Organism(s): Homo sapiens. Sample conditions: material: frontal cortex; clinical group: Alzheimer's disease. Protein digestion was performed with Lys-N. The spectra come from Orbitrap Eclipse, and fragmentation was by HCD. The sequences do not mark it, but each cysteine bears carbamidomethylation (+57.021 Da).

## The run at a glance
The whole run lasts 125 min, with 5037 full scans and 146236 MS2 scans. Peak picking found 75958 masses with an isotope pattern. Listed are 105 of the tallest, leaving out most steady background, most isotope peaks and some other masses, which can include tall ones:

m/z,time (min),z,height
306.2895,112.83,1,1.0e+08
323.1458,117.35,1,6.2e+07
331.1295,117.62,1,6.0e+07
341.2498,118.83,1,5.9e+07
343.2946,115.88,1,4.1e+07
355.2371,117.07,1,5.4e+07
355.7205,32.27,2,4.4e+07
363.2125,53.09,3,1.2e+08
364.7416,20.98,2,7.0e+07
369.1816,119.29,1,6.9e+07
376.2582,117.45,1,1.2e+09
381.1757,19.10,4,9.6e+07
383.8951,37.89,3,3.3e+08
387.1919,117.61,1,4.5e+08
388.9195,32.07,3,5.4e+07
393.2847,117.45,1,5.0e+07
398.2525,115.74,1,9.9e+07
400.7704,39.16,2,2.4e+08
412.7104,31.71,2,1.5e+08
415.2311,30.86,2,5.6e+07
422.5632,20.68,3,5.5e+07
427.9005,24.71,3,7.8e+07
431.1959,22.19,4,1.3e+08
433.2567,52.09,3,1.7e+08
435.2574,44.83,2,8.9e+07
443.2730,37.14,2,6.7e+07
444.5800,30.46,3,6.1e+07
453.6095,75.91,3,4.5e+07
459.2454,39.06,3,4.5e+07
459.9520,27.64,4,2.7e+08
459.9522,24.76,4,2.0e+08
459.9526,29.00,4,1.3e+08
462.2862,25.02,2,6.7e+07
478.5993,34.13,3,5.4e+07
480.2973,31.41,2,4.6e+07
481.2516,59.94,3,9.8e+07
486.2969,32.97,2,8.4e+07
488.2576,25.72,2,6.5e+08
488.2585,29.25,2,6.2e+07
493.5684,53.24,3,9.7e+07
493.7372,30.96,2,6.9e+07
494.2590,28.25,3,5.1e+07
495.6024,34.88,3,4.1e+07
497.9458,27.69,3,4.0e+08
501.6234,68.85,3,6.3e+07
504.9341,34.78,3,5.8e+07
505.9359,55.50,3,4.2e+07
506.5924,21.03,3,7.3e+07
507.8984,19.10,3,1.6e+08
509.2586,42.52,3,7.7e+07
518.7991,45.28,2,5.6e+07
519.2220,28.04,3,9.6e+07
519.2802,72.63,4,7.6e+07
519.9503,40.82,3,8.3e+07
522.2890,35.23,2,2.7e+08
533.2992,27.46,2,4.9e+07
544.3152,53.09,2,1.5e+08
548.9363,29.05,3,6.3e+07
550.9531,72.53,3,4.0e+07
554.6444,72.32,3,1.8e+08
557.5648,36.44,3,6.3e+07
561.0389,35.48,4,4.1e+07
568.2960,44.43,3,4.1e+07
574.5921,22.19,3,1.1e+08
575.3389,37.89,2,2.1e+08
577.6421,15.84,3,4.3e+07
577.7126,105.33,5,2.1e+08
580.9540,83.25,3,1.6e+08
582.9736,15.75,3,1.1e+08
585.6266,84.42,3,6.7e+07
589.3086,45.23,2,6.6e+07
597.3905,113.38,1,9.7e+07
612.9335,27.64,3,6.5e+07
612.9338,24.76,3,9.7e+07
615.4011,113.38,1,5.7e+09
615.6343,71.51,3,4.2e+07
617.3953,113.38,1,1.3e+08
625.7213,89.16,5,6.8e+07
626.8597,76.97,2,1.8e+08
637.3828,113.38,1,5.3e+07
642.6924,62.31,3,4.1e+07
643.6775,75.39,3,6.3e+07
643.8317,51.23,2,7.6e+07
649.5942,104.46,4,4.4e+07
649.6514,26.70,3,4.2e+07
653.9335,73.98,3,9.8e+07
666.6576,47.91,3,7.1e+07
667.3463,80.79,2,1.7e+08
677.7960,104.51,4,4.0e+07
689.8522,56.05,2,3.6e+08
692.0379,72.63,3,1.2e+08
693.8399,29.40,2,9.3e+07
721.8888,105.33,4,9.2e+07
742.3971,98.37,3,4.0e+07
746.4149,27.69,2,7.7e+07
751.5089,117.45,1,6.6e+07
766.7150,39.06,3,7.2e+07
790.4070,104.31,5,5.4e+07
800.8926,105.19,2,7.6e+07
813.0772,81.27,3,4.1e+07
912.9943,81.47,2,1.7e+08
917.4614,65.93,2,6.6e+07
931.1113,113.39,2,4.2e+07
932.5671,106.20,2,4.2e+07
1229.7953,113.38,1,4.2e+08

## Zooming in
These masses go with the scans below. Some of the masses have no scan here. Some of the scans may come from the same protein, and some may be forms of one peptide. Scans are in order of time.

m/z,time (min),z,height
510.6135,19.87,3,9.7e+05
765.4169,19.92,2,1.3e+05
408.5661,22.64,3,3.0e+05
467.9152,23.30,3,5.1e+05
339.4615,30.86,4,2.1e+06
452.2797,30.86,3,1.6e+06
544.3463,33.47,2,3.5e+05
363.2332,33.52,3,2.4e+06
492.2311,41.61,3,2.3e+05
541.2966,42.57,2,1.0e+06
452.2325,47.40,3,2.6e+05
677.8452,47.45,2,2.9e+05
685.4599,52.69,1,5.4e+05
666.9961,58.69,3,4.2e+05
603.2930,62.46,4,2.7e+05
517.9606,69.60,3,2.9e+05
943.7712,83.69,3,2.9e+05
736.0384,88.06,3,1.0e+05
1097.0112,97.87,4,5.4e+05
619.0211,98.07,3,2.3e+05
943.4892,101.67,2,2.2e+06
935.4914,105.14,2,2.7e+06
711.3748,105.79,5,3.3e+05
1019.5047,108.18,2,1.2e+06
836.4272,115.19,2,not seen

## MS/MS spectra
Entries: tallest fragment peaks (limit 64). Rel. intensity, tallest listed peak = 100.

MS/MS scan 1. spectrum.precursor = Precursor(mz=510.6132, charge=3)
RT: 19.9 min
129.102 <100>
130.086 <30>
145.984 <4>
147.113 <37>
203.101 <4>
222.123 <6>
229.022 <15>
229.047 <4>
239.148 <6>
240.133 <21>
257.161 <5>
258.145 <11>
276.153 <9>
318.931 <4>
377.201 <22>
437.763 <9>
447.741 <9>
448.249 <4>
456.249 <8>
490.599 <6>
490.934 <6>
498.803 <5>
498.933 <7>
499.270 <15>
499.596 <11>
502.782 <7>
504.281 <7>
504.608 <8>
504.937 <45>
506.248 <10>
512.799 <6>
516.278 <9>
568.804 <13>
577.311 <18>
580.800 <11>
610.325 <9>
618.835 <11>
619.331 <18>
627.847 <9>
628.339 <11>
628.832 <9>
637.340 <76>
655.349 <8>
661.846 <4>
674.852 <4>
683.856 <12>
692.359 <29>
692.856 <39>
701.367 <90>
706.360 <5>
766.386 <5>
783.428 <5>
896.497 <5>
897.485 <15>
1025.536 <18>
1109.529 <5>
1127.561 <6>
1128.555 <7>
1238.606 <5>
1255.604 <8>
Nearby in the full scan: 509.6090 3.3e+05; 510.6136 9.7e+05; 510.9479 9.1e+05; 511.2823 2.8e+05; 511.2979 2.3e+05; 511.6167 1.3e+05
Labelled peaks:
147.113 → y1+
276.153 → y2+
377.201 → y3+
506.248 → y4+
619.331 → y5+
516.278 → y8++
580.800 → y9++
637.340 → y10++
701.367 → y11++
257.161 → b2+
456.249 → b7++
512.799 → b8++
577.311 → b9++
627.847 → b10++
692.359 → b11++
129.102 → y1-H2O+
130.086 → y1-NH3+
258.145 → y2-H2O+
628.339 → y10-H2O++
628.832 → y10-NH3++
692.856 → y11-NH3++
239.148 → b2-H2O+
240.133 → b2-NH3+
447.741 → b7-NH3++
504.281 → b8-NH3++
568.804 → b9-NH3++
618.835 → b10-H2O++
683.856 → b11-NH3++
504.608 → precursor-H2O+++
504.937 → precursor-NH3+++
Best match: KQLERQQLETEK
Est. probability: 99%
Close rivals: none in contention

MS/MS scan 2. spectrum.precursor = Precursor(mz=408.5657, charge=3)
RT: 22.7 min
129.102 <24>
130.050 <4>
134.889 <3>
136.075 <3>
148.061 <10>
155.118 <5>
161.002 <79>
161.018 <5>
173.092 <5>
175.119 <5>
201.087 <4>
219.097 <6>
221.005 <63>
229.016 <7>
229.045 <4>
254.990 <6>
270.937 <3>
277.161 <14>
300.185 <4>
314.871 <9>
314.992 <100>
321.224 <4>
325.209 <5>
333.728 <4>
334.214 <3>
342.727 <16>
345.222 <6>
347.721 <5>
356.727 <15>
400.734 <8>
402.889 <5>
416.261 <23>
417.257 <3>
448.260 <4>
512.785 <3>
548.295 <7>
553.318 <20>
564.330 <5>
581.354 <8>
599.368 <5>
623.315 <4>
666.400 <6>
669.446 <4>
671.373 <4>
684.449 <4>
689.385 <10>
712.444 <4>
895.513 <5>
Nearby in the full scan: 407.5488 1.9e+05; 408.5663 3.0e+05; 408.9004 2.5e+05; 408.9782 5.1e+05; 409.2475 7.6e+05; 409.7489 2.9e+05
Labelled peaks:
175.119 → y1+
345.222 → y3+
416.261 → y4+
553.318 → y5+
277.161 → y5++
666.400 → y6+
895.513 → y9+
448.260 → y9++
512.785 → y10++
548.295 → y11++
671.373 → b7+
402.889 → precursor-NH3+++
Best match: KAESAALHAGLR
Est. probability: 99%
Close rivals: none in contention

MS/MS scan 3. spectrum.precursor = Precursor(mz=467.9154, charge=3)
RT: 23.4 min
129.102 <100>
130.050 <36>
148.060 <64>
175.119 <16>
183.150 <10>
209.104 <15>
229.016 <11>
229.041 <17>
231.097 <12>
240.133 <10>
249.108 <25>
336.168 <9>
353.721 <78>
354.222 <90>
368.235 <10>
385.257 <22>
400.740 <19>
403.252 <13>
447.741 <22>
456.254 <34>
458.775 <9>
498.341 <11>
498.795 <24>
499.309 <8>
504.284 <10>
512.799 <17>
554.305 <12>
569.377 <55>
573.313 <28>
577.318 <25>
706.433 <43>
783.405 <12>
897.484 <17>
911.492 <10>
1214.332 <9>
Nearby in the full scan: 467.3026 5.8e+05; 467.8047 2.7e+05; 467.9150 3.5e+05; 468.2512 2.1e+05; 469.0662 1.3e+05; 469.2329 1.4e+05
Compared with scan 1, this peptide measures about 128.09 Da lighter. The peaks in common include that scan's b7++, b8++ and b9++. Moved by the same mass: that scan's y2+ to 148.060 (y1+ here), y3+ to 249.108 (y2+ here).
Labelled peaks:
148.060 → y1+
249.108 → y2+
911.492 → b7+
456.254 → b7++
512.799 → b8++
577.318 → b9++
130.050 → y1-H2O+
231.097 → y2-H2O+
240.133 → b2-NH3+
447.741 → b7-NH3++
504.284 → b8-NH3++
Best match: KQLERQQLETE
Est. probability: 90%
Close rivals: none in contention

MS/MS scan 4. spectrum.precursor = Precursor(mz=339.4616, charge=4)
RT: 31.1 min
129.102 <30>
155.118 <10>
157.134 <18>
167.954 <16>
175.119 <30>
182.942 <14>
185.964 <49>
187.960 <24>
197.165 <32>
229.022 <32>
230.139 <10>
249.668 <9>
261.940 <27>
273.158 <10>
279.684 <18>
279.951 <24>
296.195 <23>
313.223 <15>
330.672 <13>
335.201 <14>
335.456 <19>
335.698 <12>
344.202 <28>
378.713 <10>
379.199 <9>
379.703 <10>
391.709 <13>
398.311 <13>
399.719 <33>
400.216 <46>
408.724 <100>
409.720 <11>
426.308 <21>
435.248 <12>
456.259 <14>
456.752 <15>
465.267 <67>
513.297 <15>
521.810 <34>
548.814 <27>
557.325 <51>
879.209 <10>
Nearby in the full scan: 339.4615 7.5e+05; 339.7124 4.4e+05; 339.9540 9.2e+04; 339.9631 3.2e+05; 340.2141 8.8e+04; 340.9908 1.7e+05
Labelled peaks:
175.119 → y1+
279.684 → y4++
344.202 → y5++
408.724 → y6++
465.267 → y7++
521.810 → y8++
557.325 → y9++
313.223 → b3+
426.308 → b4+
399.719 → y6-H2O++
400.216 → y6-NH3++
456.259 → y7-H2O++
456.752 → y7-NH3++
513.297 → y8-NH3++
548.814 → y9-NH3++
296.195 → b3-NH3+
398.311 → a4+
335.201 → precursor-NH3++++
Best match: KIALLEEARRR
Est. probability: 99%
Close rivals: none in contention

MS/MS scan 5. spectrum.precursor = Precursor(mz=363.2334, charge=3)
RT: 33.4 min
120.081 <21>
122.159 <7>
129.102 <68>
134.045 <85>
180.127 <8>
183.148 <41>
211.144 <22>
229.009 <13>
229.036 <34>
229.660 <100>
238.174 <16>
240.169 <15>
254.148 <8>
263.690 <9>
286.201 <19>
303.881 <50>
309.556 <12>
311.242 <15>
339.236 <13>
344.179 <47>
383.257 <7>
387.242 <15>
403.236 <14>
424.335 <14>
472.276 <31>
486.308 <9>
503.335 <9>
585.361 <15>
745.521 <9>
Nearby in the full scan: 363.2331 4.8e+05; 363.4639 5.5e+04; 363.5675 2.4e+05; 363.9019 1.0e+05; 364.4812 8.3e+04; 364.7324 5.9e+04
Labelled peaks:
134.045 → y1+
344.179 → y3+
472.276 → y4+
585.361 → y5+
129.102 → b2++
503.335 → b4+
240.169 → b2-NH3+
387.242 → b3-NH3+
486.308 → b4-NH3+
183.148 → PI-CO internal
211.144 → PI internal
339.236 → IKP internal
120.081 → imm(F)
Best match: KKFVIKPID
Est. probability: 99%
Close rivals: none in contention

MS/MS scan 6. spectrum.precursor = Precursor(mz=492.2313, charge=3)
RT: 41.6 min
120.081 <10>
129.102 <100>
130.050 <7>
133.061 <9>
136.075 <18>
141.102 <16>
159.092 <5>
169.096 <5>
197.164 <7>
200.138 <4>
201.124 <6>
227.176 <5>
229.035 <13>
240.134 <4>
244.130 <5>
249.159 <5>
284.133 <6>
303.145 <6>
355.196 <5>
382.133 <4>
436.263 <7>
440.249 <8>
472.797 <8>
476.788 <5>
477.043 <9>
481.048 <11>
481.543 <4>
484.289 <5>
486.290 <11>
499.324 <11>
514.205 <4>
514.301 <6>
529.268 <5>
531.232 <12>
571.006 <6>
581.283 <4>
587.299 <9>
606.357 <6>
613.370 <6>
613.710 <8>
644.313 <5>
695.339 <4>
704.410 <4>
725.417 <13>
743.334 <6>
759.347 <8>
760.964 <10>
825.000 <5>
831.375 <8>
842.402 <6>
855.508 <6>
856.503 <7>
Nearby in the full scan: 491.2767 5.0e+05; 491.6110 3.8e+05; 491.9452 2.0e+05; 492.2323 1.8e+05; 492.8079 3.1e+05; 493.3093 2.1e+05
Labelled peaks:
303.145 → y2+
531.232 → y4+
644.313 → y5+
759.347 → y6+
587.299 → b5+
831.375 → b7+
514.205 → y4-NH3+
240.134 → b2-H2O+
440.249 → b4-H2O+
120.081 → imm(F)
Best match: KEVTEEDLNNHF
Est. probability: 90%
Close rivals: none in contention

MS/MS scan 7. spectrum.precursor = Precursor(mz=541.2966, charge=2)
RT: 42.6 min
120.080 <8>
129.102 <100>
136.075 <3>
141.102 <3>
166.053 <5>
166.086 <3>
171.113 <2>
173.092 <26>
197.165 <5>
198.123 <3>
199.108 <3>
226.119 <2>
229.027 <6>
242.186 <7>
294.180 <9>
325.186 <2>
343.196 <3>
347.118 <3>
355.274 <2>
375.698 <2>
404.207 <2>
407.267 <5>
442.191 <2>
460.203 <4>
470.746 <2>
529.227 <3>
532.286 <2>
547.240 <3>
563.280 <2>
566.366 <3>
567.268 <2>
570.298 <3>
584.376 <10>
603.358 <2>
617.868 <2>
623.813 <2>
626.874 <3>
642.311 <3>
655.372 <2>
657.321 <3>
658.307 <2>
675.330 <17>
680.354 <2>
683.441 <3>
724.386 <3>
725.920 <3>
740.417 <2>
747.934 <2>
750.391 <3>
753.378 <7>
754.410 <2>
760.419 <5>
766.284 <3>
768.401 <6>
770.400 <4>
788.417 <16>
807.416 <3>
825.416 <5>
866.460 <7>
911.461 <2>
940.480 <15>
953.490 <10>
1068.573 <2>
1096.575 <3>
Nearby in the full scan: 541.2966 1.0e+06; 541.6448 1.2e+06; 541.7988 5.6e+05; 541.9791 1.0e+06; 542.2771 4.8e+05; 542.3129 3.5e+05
Labelled peaks:
166.086 → y1+
294.180 → y2+
407.267 → y3+
753.378 → y7+
866.460 → y8+
953.490 → y9+
675.330 → b7+
788.417 → b8+
198.123 → b2-H2O+
199.108 → b2-NH3+
657.321 → b7-H2O+
658.307 → b7-NH3+
770.400 → b8-H2O+
760.419 → a8+
532.286 → precursor-H2O++
347.118 → GSSD internal
120.080 → imm(F)
Best match: KSLGSSDLKF
Est. probability: 99%
Close rivals: none in contention

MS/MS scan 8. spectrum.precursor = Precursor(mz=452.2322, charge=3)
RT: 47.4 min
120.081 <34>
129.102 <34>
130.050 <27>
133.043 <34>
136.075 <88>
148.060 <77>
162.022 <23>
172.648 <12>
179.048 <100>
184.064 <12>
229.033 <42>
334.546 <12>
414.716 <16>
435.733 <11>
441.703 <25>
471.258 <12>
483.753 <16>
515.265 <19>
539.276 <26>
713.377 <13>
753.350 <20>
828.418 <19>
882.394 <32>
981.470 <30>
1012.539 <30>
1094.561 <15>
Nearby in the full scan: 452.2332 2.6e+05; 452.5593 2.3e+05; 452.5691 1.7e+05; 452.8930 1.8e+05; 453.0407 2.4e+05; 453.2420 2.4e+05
Labelled peaks:
148.060 → y1+
753.350 → b7+
882.394 → b8+
441.703 → b8++
981.470 → b9+
1094.561 → b10+
130.050 → y1-H2O+
713.377 → y6-H2O+
Best match: KHTDAAEEVLLE
Est. probability: 90%
Close rivals: none in contention

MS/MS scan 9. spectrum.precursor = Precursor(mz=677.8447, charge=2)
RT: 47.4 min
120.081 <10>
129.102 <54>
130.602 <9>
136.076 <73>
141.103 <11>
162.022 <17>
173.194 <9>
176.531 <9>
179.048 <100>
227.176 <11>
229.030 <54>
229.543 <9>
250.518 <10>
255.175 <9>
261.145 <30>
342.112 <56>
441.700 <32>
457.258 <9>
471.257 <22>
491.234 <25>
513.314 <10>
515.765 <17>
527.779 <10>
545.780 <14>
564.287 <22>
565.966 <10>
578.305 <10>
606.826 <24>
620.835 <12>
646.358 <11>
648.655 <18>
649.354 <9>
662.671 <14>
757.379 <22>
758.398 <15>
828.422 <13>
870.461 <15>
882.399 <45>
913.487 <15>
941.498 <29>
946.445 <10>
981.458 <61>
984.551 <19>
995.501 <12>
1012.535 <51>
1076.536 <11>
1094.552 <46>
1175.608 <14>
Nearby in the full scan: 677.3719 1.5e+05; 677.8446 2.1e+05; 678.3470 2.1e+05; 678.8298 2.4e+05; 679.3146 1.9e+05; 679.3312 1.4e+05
Same neutral mass as scan 8, in a different charge state and at about the same time. The peaks in common include that scan's b8+, b8++, b9+ and b10+.
Labelled peaks:
261.145 → y2+
882.399 → b8+
441.700 → b8++
981.458 → b9+
491.234 → b9++
1094.552 → b10+
1076.536 → b10-H2O+
Best match: KHTDAAEEVLLE
Est. probability: 90%
Close rivals: none in contention

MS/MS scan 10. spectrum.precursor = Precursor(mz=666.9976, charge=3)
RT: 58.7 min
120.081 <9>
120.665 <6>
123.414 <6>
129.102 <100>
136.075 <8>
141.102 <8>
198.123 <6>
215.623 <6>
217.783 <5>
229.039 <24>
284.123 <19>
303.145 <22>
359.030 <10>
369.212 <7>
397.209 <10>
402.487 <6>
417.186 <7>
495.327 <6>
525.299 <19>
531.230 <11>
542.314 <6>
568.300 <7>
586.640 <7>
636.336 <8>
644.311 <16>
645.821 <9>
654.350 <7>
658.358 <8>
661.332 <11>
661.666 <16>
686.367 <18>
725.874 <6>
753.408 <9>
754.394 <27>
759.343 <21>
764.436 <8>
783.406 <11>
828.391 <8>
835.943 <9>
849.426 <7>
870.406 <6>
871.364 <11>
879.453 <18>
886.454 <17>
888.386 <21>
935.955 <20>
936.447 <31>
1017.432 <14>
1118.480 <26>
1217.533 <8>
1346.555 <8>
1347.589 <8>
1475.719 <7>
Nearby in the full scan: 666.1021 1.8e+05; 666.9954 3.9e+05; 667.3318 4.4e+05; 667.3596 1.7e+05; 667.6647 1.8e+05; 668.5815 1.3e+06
Compared with scan 6, the neutral mass is about 524.30 Da heavier. Recurring here: that scan's y2+, y4+, y5+ and y6+.
Labelled peaks:
303.145 → y2+
417.186 → y3+
531.230 → y4+
644.311 → y5+
759.343 → y6+
888.386 → y7+
1017.432 → y8+
1118.480 → y9+
1217.533 → y10+
935.955 → y16++
525.299 → b5+
871.364 → y7-NH3+
764.436 → b7-H2O+
725.874 → b13-H2O++
661.332 → precursor-NH3+++
284.123 → PAD internal
397.209 → PADL internal
654.350 → PADLKE internal
120.081 → imm(F)
661.666 → precursor-NH3+++ isotope
Best match: KPADLKEVTEEDLNNHF
Est. probability: 98%
Close rivals: none in contention

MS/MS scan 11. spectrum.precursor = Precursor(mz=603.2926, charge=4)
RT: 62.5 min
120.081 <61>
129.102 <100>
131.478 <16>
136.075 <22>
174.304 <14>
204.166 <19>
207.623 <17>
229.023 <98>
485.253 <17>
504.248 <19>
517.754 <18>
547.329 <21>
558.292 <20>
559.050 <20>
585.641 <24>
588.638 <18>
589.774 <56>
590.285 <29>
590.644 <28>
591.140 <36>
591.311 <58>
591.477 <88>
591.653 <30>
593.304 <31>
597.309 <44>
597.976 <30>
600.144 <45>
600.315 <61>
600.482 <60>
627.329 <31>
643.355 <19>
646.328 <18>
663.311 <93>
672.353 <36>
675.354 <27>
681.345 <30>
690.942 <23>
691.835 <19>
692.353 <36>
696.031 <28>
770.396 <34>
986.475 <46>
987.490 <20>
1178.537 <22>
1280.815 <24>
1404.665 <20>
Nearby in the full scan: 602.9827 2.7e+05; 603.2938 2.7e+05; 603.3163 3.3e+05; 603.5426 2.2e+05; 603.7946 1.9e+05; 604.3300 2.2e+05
Labelled peaks:
675.354 → y5+
517.754 → y8++
1178.537 → y10+
589.774 → y10++
663.311 → y11++
770.396 → b8+
986.475 → b10+
600.315 → y4-H2O+
681.345 → b7-H2O+
120.081 → imm(F)
Best match: KGSLESPATDVFGSTEEGEKRW
Est. probability: 90%
Close rivals: none in contention

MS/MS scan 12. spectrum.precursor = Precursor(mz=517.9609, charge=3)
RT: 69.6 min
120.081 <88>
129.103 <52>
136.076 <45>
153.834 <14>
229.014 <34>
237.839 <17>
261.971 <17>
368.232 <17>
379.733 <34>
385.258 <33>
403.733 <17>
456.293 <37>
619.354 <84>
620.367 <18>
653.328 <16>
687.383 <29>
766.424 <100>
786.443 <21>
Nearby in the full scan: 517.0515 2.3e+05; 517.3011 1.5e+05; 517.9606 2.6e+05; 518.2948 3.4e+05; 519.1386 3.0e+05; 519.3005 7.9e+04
Labelled peaks:
385.258 → y3+
456.293 → y4+
619.354 → y5+
766.424 → y6+
129.103 → b2++
687.383 → b6+
786.443 → b7+
368.232 → y3-NH3+
120.081 → imm(F)
136.076 → imm(Y)
Best match: KKAPDFVFYAPRL
Est. probability: 99%
Close rivals: none in contention

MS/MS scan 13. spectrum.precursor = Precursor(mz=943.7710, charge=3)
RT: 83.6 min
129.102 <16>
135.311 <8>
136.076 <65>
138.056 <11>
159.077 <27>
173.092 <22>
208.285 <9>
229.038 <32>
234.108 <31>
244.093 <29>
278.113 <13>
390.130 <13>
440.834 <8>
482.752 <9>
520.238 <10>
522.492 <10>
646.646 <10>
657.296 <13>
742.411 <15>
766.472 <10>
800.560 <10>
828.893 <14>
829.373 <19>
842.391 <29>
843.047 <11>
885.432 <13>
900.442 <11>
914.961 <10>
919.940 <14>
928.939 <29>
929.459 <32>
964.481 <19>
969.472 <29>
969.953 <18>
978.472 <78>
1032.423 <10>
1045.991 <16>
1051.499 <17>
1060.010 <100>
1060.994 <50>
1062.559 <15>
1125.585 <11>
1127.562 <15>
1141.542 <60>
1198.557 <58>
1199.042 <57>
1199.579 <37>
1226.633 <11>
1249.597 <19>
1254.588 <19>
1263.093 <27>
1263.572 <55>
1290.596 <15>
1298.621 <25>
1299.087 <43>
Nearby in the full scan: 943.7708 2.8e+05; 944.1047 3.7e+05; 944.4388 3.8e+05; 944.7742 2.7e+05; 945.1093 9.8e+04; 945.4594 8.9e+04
Labelled peaks:
234.108 → y3+
520.238 → b5+
657.296 → b6+
828.893 → b15++
885.432 → b16++
928.939 → b17++
978.472 → b18++
1060.010 → b19++
1141.542 → b20++
1198.557 → b21++
1263.093 → b22++
1298.621 → b23++
919.940 → b17-H2O++
969.472 → b18-H2O++
969.953 → b18-NH3++
1051.499 → b19-NH3++
1254.588 → b22-NH3++
159.077 → TG internal
173.092 → AT internal
244.093 → NE internal
278.113 → YN internal
136.076 → imm(Y)
Best match: PTGTYHGDSDLQLDRISVYYNEATGG
Est. probability: 90%
Close rivals: none in contention

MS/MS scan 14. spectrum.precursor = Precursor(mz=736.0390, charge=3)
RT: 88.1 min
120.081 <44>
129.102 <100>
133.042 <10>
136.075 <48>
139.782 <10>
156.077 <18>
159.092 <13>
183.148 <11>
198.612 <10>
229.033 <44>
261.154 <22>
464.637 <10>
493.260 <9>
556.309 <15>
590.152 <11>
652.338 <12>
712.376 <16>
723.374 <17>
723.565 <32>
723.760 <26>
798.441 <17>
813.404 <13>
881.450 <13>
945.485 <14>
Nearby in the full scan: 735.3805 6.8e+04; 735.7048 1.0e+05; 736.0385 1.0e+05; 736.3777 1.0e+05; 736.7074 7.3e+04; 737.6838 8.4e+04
Labelled peaks:
261.154 → y2+
813.404 → y6+
556.309 → b5+
798.441 → b7+
945.485 → b8+
120.081 → imm(F)
136.075 → imm(Y)
Best match: KIAQDLEM[+15.9949]YGINYFEIKN via the M+1 peak
Est. probability: 85%
Close rivals: none in contention

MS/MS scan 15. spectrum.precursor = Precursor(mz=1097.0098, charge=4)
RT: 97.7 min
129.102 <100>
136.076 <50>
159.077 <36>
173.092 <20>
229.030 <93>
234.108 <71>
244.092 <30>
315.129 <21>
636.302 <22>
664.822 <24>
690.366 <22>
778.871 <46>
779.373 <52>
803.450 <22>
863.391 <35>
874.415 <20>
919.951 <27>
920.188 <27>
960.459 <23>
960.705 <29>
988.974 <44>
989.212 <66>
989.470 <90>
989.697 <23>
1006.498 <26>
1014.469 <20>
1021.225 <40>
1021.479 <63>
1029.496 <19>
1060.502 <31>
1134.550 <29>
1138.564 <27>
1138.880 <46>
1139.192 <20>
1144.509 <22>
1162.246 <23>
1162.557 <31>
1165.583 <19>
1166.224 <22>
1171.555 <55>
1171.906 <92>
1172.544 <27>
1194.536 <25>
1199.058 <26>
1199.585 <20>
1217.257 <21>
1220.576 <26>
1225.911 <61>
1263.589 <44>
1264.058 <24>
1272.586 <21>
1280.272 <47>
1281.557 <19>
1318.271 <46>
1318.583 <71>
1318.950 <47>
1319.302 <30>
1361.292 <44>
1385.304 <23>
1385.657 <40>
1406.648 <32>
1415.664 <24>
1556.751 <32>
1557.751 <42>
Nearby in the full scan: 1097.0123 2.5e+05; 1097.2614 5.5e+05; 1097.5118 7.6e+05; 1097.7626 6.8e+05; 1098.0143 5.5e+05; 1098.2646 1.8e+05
Labelled peaks:
234.108 → y3+
1557.751 → y14+
779.373 → y14++
690.366 → b5+
803.450 → b6+
1134.550 → b9+
636.302 → b10++
664.822 → b11++
1556.751 → b13+
778.871 → b13++
1406.648 → y26-NH3++
1029.496 → b18-H2O++
136.076 → imm(Y)
Best match: KFWEVISDEHGIDPTGTYHGDSDLQLDRISVYYNEATGG
Est. probability: 60%
Close rivals: none in contention

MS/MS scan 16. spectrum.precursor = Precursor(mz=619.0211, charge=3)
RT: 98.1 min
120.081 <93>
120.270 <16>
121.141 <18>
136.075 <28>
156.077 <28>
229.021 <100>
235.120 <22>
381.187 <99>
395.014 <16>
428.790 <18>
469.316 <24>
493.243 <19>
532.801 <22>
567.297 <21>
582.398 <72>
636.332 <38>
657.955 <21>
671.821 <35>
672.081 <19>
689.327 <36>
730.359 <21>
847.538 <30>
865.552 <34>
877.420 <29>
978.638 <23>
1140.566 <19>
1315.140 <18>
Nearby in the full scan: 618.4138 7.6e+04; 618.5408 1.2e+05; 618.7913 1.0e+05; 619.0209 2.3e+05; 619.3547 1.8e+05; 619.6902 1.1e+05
Labelled peaks:
381.187 → y3+
567.297 → y5+
730.359 → y6+
877.420 → y7+
469.316 → b5+
582.398 → b6+
865.552 → b9+
978.638 → b10+
847.538 → b9-H2O+
235.120 → PH internal
120.081 → imm(F)
136.075 → imm(Y)
Best match: KGLVAIPVSIFYSVPHQ
Est. probability: 90%
Close rivals: none in contention

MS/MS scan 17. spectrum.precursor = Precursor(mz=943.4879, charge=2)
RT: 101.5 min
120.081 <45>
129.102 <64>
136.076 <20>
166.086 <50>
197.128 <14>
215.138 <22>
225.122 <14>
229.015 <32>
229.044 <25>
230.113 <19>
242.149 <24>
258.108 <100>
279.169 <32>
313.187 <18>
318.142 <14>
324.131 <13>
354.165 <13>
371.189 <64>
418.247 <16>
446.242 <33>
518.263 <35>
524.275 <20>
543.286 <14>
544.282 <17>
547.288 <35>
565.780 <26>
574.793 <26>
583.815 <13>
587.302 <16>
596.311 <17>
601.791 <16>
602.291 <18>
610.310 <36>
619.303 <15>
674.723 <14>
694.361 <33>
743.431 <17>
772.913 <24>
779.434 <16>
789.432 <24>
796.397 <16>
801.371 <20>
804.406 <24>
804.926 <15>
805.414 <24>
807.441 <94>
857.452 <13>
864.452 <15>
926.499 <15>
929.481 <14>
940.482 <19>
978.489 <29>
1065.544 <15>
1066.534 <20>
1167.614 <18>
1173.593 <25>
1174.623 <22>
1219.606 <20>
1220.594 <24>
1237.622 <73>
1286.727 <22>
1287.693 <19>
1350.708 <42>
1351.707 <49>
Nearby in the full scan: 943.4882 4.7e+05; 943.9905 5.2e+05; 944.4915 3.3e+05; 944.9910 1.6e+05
Labelled peaks:
166.086 → y1+
279.169 → y2+
446.242 → b4+
547.288 → b5+
694.361 → b6+
807.441 → b7+
864.452 → b8+
1065.544 → b10+
1237.622 → b12+
1350.708 → b13+
804.406 → b15++
518.263 → y4-H2O+
1174.623 → y11-H2O+
789.432 → b7-H2O+
524.275 → b10-H2O++
574.793 → b11-H2O++
1219.606 → b12-H2O+
1220.594 → b12-NH3+
610.310 → b12-H2O++
418.247 → a4+
230.113 → QE-CO internal
242.149 → IQ internal
258.108 → QE internal
313.187 → AIQ internal
371.189 → IQE internal
120.081 → imm(F)
1351.707 → b13+ isotope
Best match: KM[+15.9949]AVTFIGNSTAIQELF
Est. probability: 99%
Close rivals: none in contention

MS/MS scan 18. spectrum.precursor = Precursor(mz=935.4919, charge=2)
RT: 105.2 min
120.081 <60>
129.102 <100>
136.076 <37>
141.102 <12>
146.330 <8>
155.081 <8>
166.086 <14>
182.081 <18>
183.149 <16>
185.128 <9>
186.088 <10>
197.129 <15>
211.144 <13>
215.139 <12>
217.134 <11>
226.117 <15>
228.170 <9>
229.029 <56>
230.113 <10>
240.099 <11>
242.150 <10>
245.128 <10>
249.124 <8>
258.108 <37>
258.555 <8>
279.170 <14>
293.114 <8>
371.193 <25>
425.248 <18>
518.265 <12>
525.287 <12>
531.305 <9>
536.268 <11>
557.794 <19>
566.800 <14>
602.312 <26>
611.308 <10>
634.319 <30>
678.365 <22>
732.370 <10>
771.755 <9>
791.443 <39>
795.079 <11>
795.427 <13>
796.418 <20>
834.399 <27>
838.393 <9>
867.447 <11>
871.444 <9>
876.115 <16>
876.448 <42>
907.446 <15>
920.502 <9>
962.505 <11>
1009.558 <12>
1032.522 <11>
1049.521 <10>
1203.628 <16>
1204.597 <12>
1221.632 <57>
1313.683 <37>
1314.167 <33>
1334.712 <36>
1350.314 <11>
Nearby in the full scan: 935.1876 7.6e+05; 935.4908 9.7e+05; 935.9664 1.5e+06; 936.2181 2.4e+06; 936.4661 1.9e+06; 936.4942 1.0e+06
Compared with scan 17, the neutral mass is about 15.99 Da lighter. The peaks in common include that scan's y1+ and y2+. Shifted by that mass: scan 17's b5+ to 531.305, b6+ to 678.365, b7+ to 791.443, b12+ to 1221.632, b13+ to 1334.712.
Labelled peaks:
166.086 → y1+
279.170 → y2+
536.268 → y4+
531.305 → b5+
678.365 → b6+
791.443 → b7+
962.505 → b9+
1221.632 → b12+
611.308 → b12++
1334.712 → b13+
796.418 → b15++
518.265 → y4-H2O+
1032.522 → b10-NH3+
566.800 → b11-H2O++
1203.628 → b12-H2O+
1204.597 → b12-NH3+
602.312 → b12-H2O++
371.193 → IQE internal
120.081 → imm(F)
Best match: KMAVTFIGNSTAIQELF
Est. probability: 99%
Close rivals: none in contention

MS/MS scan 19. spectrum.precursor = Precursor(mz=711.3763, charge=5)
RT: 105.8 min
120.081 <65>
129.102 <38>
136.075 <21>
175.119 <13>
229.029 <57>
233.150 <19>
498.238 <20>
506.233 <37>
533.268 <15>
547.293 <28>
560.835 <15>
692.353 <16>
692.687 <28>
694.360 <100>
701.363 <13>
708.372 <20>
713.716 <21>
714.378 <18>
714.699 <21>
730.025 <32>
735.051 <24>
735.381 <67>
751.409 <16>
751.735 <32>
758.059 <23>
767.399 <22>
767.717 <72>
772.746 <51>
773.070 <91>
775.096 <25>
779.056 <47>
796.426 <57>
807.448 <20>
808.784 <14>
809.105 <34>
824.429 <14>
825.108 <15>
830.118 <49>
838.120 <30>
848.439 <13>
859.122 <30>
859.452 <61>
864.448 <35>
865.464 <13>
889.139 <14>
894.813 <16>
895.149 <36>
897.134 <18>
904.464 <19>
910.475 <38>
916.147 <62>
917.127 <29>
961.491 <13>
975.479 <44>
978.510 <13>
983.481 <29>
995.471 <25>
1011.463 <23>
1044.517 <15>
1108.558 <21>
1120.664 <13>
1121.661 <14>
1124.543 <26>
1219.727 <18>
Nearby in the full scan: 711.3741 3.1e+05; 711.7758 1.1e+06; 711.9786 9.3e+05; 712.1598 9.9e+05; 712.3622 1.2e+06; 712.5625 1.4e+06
Compared with scan 17, the neutral mass is about 1666.88 Da heavier. Shared peaks include that scan's b5+, b6+, b7+ and b8+.
Labelled peaks:
175.119 → y1+
701.363 → y11++
692.353 → y16+++
735.051 → y17+++
772.746 → y18+++
796.426 → y19+++
830.118 → y20+++
859.122 → y21+++
897.134 → y22+++
916.147 → y23+++
547.293 → b5+
694.360 → b6+
807.448 → b7+
864.448 → b8+
978.510 → b9+
533.268 → b10++
961.491 → b9-NH3+
120.081 → imm(F)
692.687 → y16+++ isotope
859.452 → y21+++ isotope
Best match: KM[+15.9949]AVTFIGNSTAIQELFKRISEQFTAM[+15.9949]FRR
Est. probability: 90%
Close rivals: none in contention

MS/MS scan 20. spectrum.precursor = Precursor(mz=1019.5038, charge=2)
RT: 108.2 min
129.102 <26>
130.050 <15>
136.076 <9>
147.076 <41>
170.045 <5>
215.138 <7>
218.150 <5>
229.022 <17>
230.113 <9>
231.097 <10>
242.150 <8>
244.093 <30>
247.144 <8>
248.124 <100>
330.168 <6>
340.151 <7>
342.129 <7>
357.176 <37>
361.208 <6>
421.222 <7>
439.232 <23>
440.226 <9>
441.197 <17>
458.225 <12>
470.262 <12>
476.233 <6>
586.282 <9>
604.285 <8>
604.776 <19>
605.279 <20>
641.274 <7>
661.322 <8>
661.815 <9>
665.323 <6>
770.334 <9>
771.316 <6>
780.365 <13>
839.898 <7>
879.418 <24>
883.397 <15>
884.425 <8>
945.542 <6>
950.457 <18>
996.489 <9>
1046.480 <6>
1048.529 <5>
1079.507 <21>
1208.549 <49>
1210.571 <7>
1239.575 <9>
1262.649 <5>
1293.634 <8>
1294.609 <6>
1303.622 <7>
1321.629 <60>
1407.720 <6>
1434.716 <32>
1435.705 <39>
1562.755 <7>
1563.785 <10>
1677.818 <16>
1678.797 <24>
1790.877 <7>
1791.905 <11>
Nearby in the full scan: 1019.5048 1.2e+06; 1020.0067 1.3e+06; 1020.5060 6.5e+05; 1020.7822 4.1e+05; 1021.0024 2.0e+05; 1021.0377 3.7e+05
Labelled peaks:
147.076 → y1+
248.124 → y2+
361.208 → y3+
476.233 → y4+
604.285 → y5+
439.232 → b3+
665.323 → b5+
780.365 → b6+
879.418 → b7+
950.457 → b8+
1079.507 → b9+
1208.549 → b10+
604.776 → b10++
1321.629 → b11+
661.322 → b11++
1434.716 → b12+
1562.755 → b13+
1677.818 → b14+
1790.877 → b15+
130.050 → y1-NH3+
230.113 → y2-H2O+
231.097 → y2-NH3+
458.225 → y4-H2O+
586.282 → y5-H2O+
421.222 → b3-H2O+
1303.622 → b11-H2O+
1293.634 → a11+
215.138 → IT internal
242.150 → IQ internal
244.093 → QD internal
330.168 → DIT internal
342.129 → PED internal
357.176 → IQD internal
441.197 → PEDV internal
470.262 → LIQD internal
641.274 → PEDVAE internal
136.076 → imm(Y)
605.279 → b10++ isotope
Best match: KFYPEDVAEELIQDITQ
Est. probability: 99%
Close rivals: none in contention

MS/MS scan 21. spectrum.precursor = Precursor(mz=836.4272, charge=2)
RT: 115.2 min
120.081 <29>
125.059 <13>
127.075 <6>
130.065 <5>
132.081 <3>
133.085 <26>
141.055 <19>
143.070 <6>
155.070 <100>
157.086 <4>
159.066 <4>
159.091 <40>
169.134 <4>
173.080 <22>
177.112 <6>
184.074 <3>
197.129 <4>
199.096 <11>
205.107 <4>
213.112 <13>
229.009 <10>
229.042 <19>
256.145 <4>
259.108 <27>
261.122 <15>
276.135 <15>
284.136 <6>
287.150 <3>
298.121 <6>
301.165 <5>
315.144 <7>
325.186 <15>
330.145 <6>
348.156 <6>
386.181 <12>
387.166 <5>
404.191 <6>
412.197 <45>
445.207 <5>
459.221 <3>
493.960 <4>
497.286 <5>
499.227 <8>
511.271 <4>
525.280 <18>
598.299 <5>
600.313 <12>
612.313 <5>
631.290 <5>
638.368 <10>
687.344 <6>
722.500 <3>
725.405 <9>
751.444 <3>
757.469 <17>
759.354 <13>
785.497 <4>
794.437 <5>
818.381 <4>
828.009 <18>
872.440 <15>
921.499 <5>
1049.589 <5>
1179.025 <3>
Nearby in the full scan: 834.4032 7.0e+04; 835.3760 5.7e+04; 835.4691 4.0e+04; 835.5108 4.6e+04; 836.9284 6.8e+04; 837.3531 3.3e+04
Labelled peaks:
276.135 → y2+
404.191 → y3+
600.313 → y5+
687.344 → y6+
261.122 → b2+
348.156 → b3+
445.207 → b4+
631.290 → b5+
759.354 → b6+
872.440 → b7+
386.181 → y3-H2O+
387.166 → y3-NH3+
330.145 → b3-H2O+
325.186 → PVQ internal
412.197 → PWQ internal
499.227 → SPWQ internal
525.280 → PWQI internal
638.368 → PWQIL internal
120.081 → imm(F)
159.091 → imm(W)
Best match: [+42.0106]-AFSPWQILSPVQWA
Est. probability: 99%
Close rivals: none in contention

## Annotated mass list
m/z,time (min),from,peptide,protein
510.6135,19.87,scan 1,KQLERQQLETEK,EZR
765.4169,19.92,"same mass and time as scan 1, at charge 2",KQLERQQLETEK,EZR
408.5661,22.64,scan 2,KAESAALHAGLR,TACC1
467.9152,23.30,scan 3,KQLERQQLETE,EZR
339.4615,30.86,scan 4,KIALLEEARRR,EZR
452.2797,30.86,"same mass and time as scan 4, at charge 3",KIALLEEARRR,EZR
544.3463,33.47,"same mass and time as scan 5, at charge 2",KKFVIKPID,EZR (or a close relative)
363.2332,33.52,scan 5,KKFVIKPID,EZR (or a close relative)
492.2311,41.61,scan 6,KEVTEEDLNNHF,HIBCH
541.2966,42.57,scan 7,KSLGSSDLKF,HIBCH
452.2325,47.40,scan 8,KHTDAAEEVLLE,HIBCH
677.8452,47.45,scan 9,KHTDAAEEVLLE,HIBCH
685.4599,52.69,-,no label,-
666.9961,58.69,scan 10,KPADLKEVTEEDLNNHF,HIBCH
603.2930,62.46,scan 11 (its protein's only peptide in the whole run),KGSLESPATDVFGSTEEGEKRW,PSMD12 (rests on one peptide)
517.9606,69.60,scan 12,KKAPDFVFYAPRL,EZR (or a close relative)
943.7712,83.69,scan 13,PTGTYHGDSDLQLDRISVYYNEATGG,TUBB
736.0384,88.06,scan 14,KIAQDLEM[+15.9949]YGINYFEIKN via the M+1 peak,EZR
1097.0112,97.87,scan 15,KFWEVISDEHGIDPTGTYHGDSDLQLDRISVYYNEATGG (uncertain),"TUBB, if the peptide is right"
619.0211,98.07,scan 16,KGLVAIPVSIFYSVPHQ,KYAT1
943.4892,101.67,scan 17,KM[+15.9949]AVTFIGNSTAIQELF,TUBB
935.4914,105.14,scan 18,KMAVTFIGNSTAIQELF,TUBB
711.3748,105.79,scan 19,KM[+15.9949]AVTFIGNSTAIQELFKRISEQFTAM[+15.9949]FRR,TUBB
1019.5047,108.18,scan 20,KFYPEDVAEELIQDITQ,EZR
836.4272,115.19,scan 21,[+42.0106]-AFSPWQILSPVQWA,TACC1

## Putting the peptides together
- Scans 1, 3, 4, 5, 12, 14 and 20: 7 peptides of Ezrin (EZR, P15311). These scans cover residues 83-99, 193-210, 253-274, 316-327 and 427-437 of its 586 residues. 2 of the peptides could also come from a close relative.
- Scans 2 and 21: 2 peptides of Transforming acidic coiled-coil-containing protein 1 (TACC1, O75410). These scans cover residues 2-15 and 756-767 of its 805 residues.
- Scans 6, 7, 8, 9 and 10: 4 peptides of 3-hydroxyisobutyryl-CoA hydrolase, mitochondrial (HIBCH, Q6NVY1). These scans cover residues 30-41 and 360-386 of its 386 residues.
- Scans 13, 17, 18 and 19: 3 peptides of Tubulin beta chain (TUBB, P07437). These scans cover residues 32-57 and 362-391 of its 444 residues. Scan 15 may belong here too.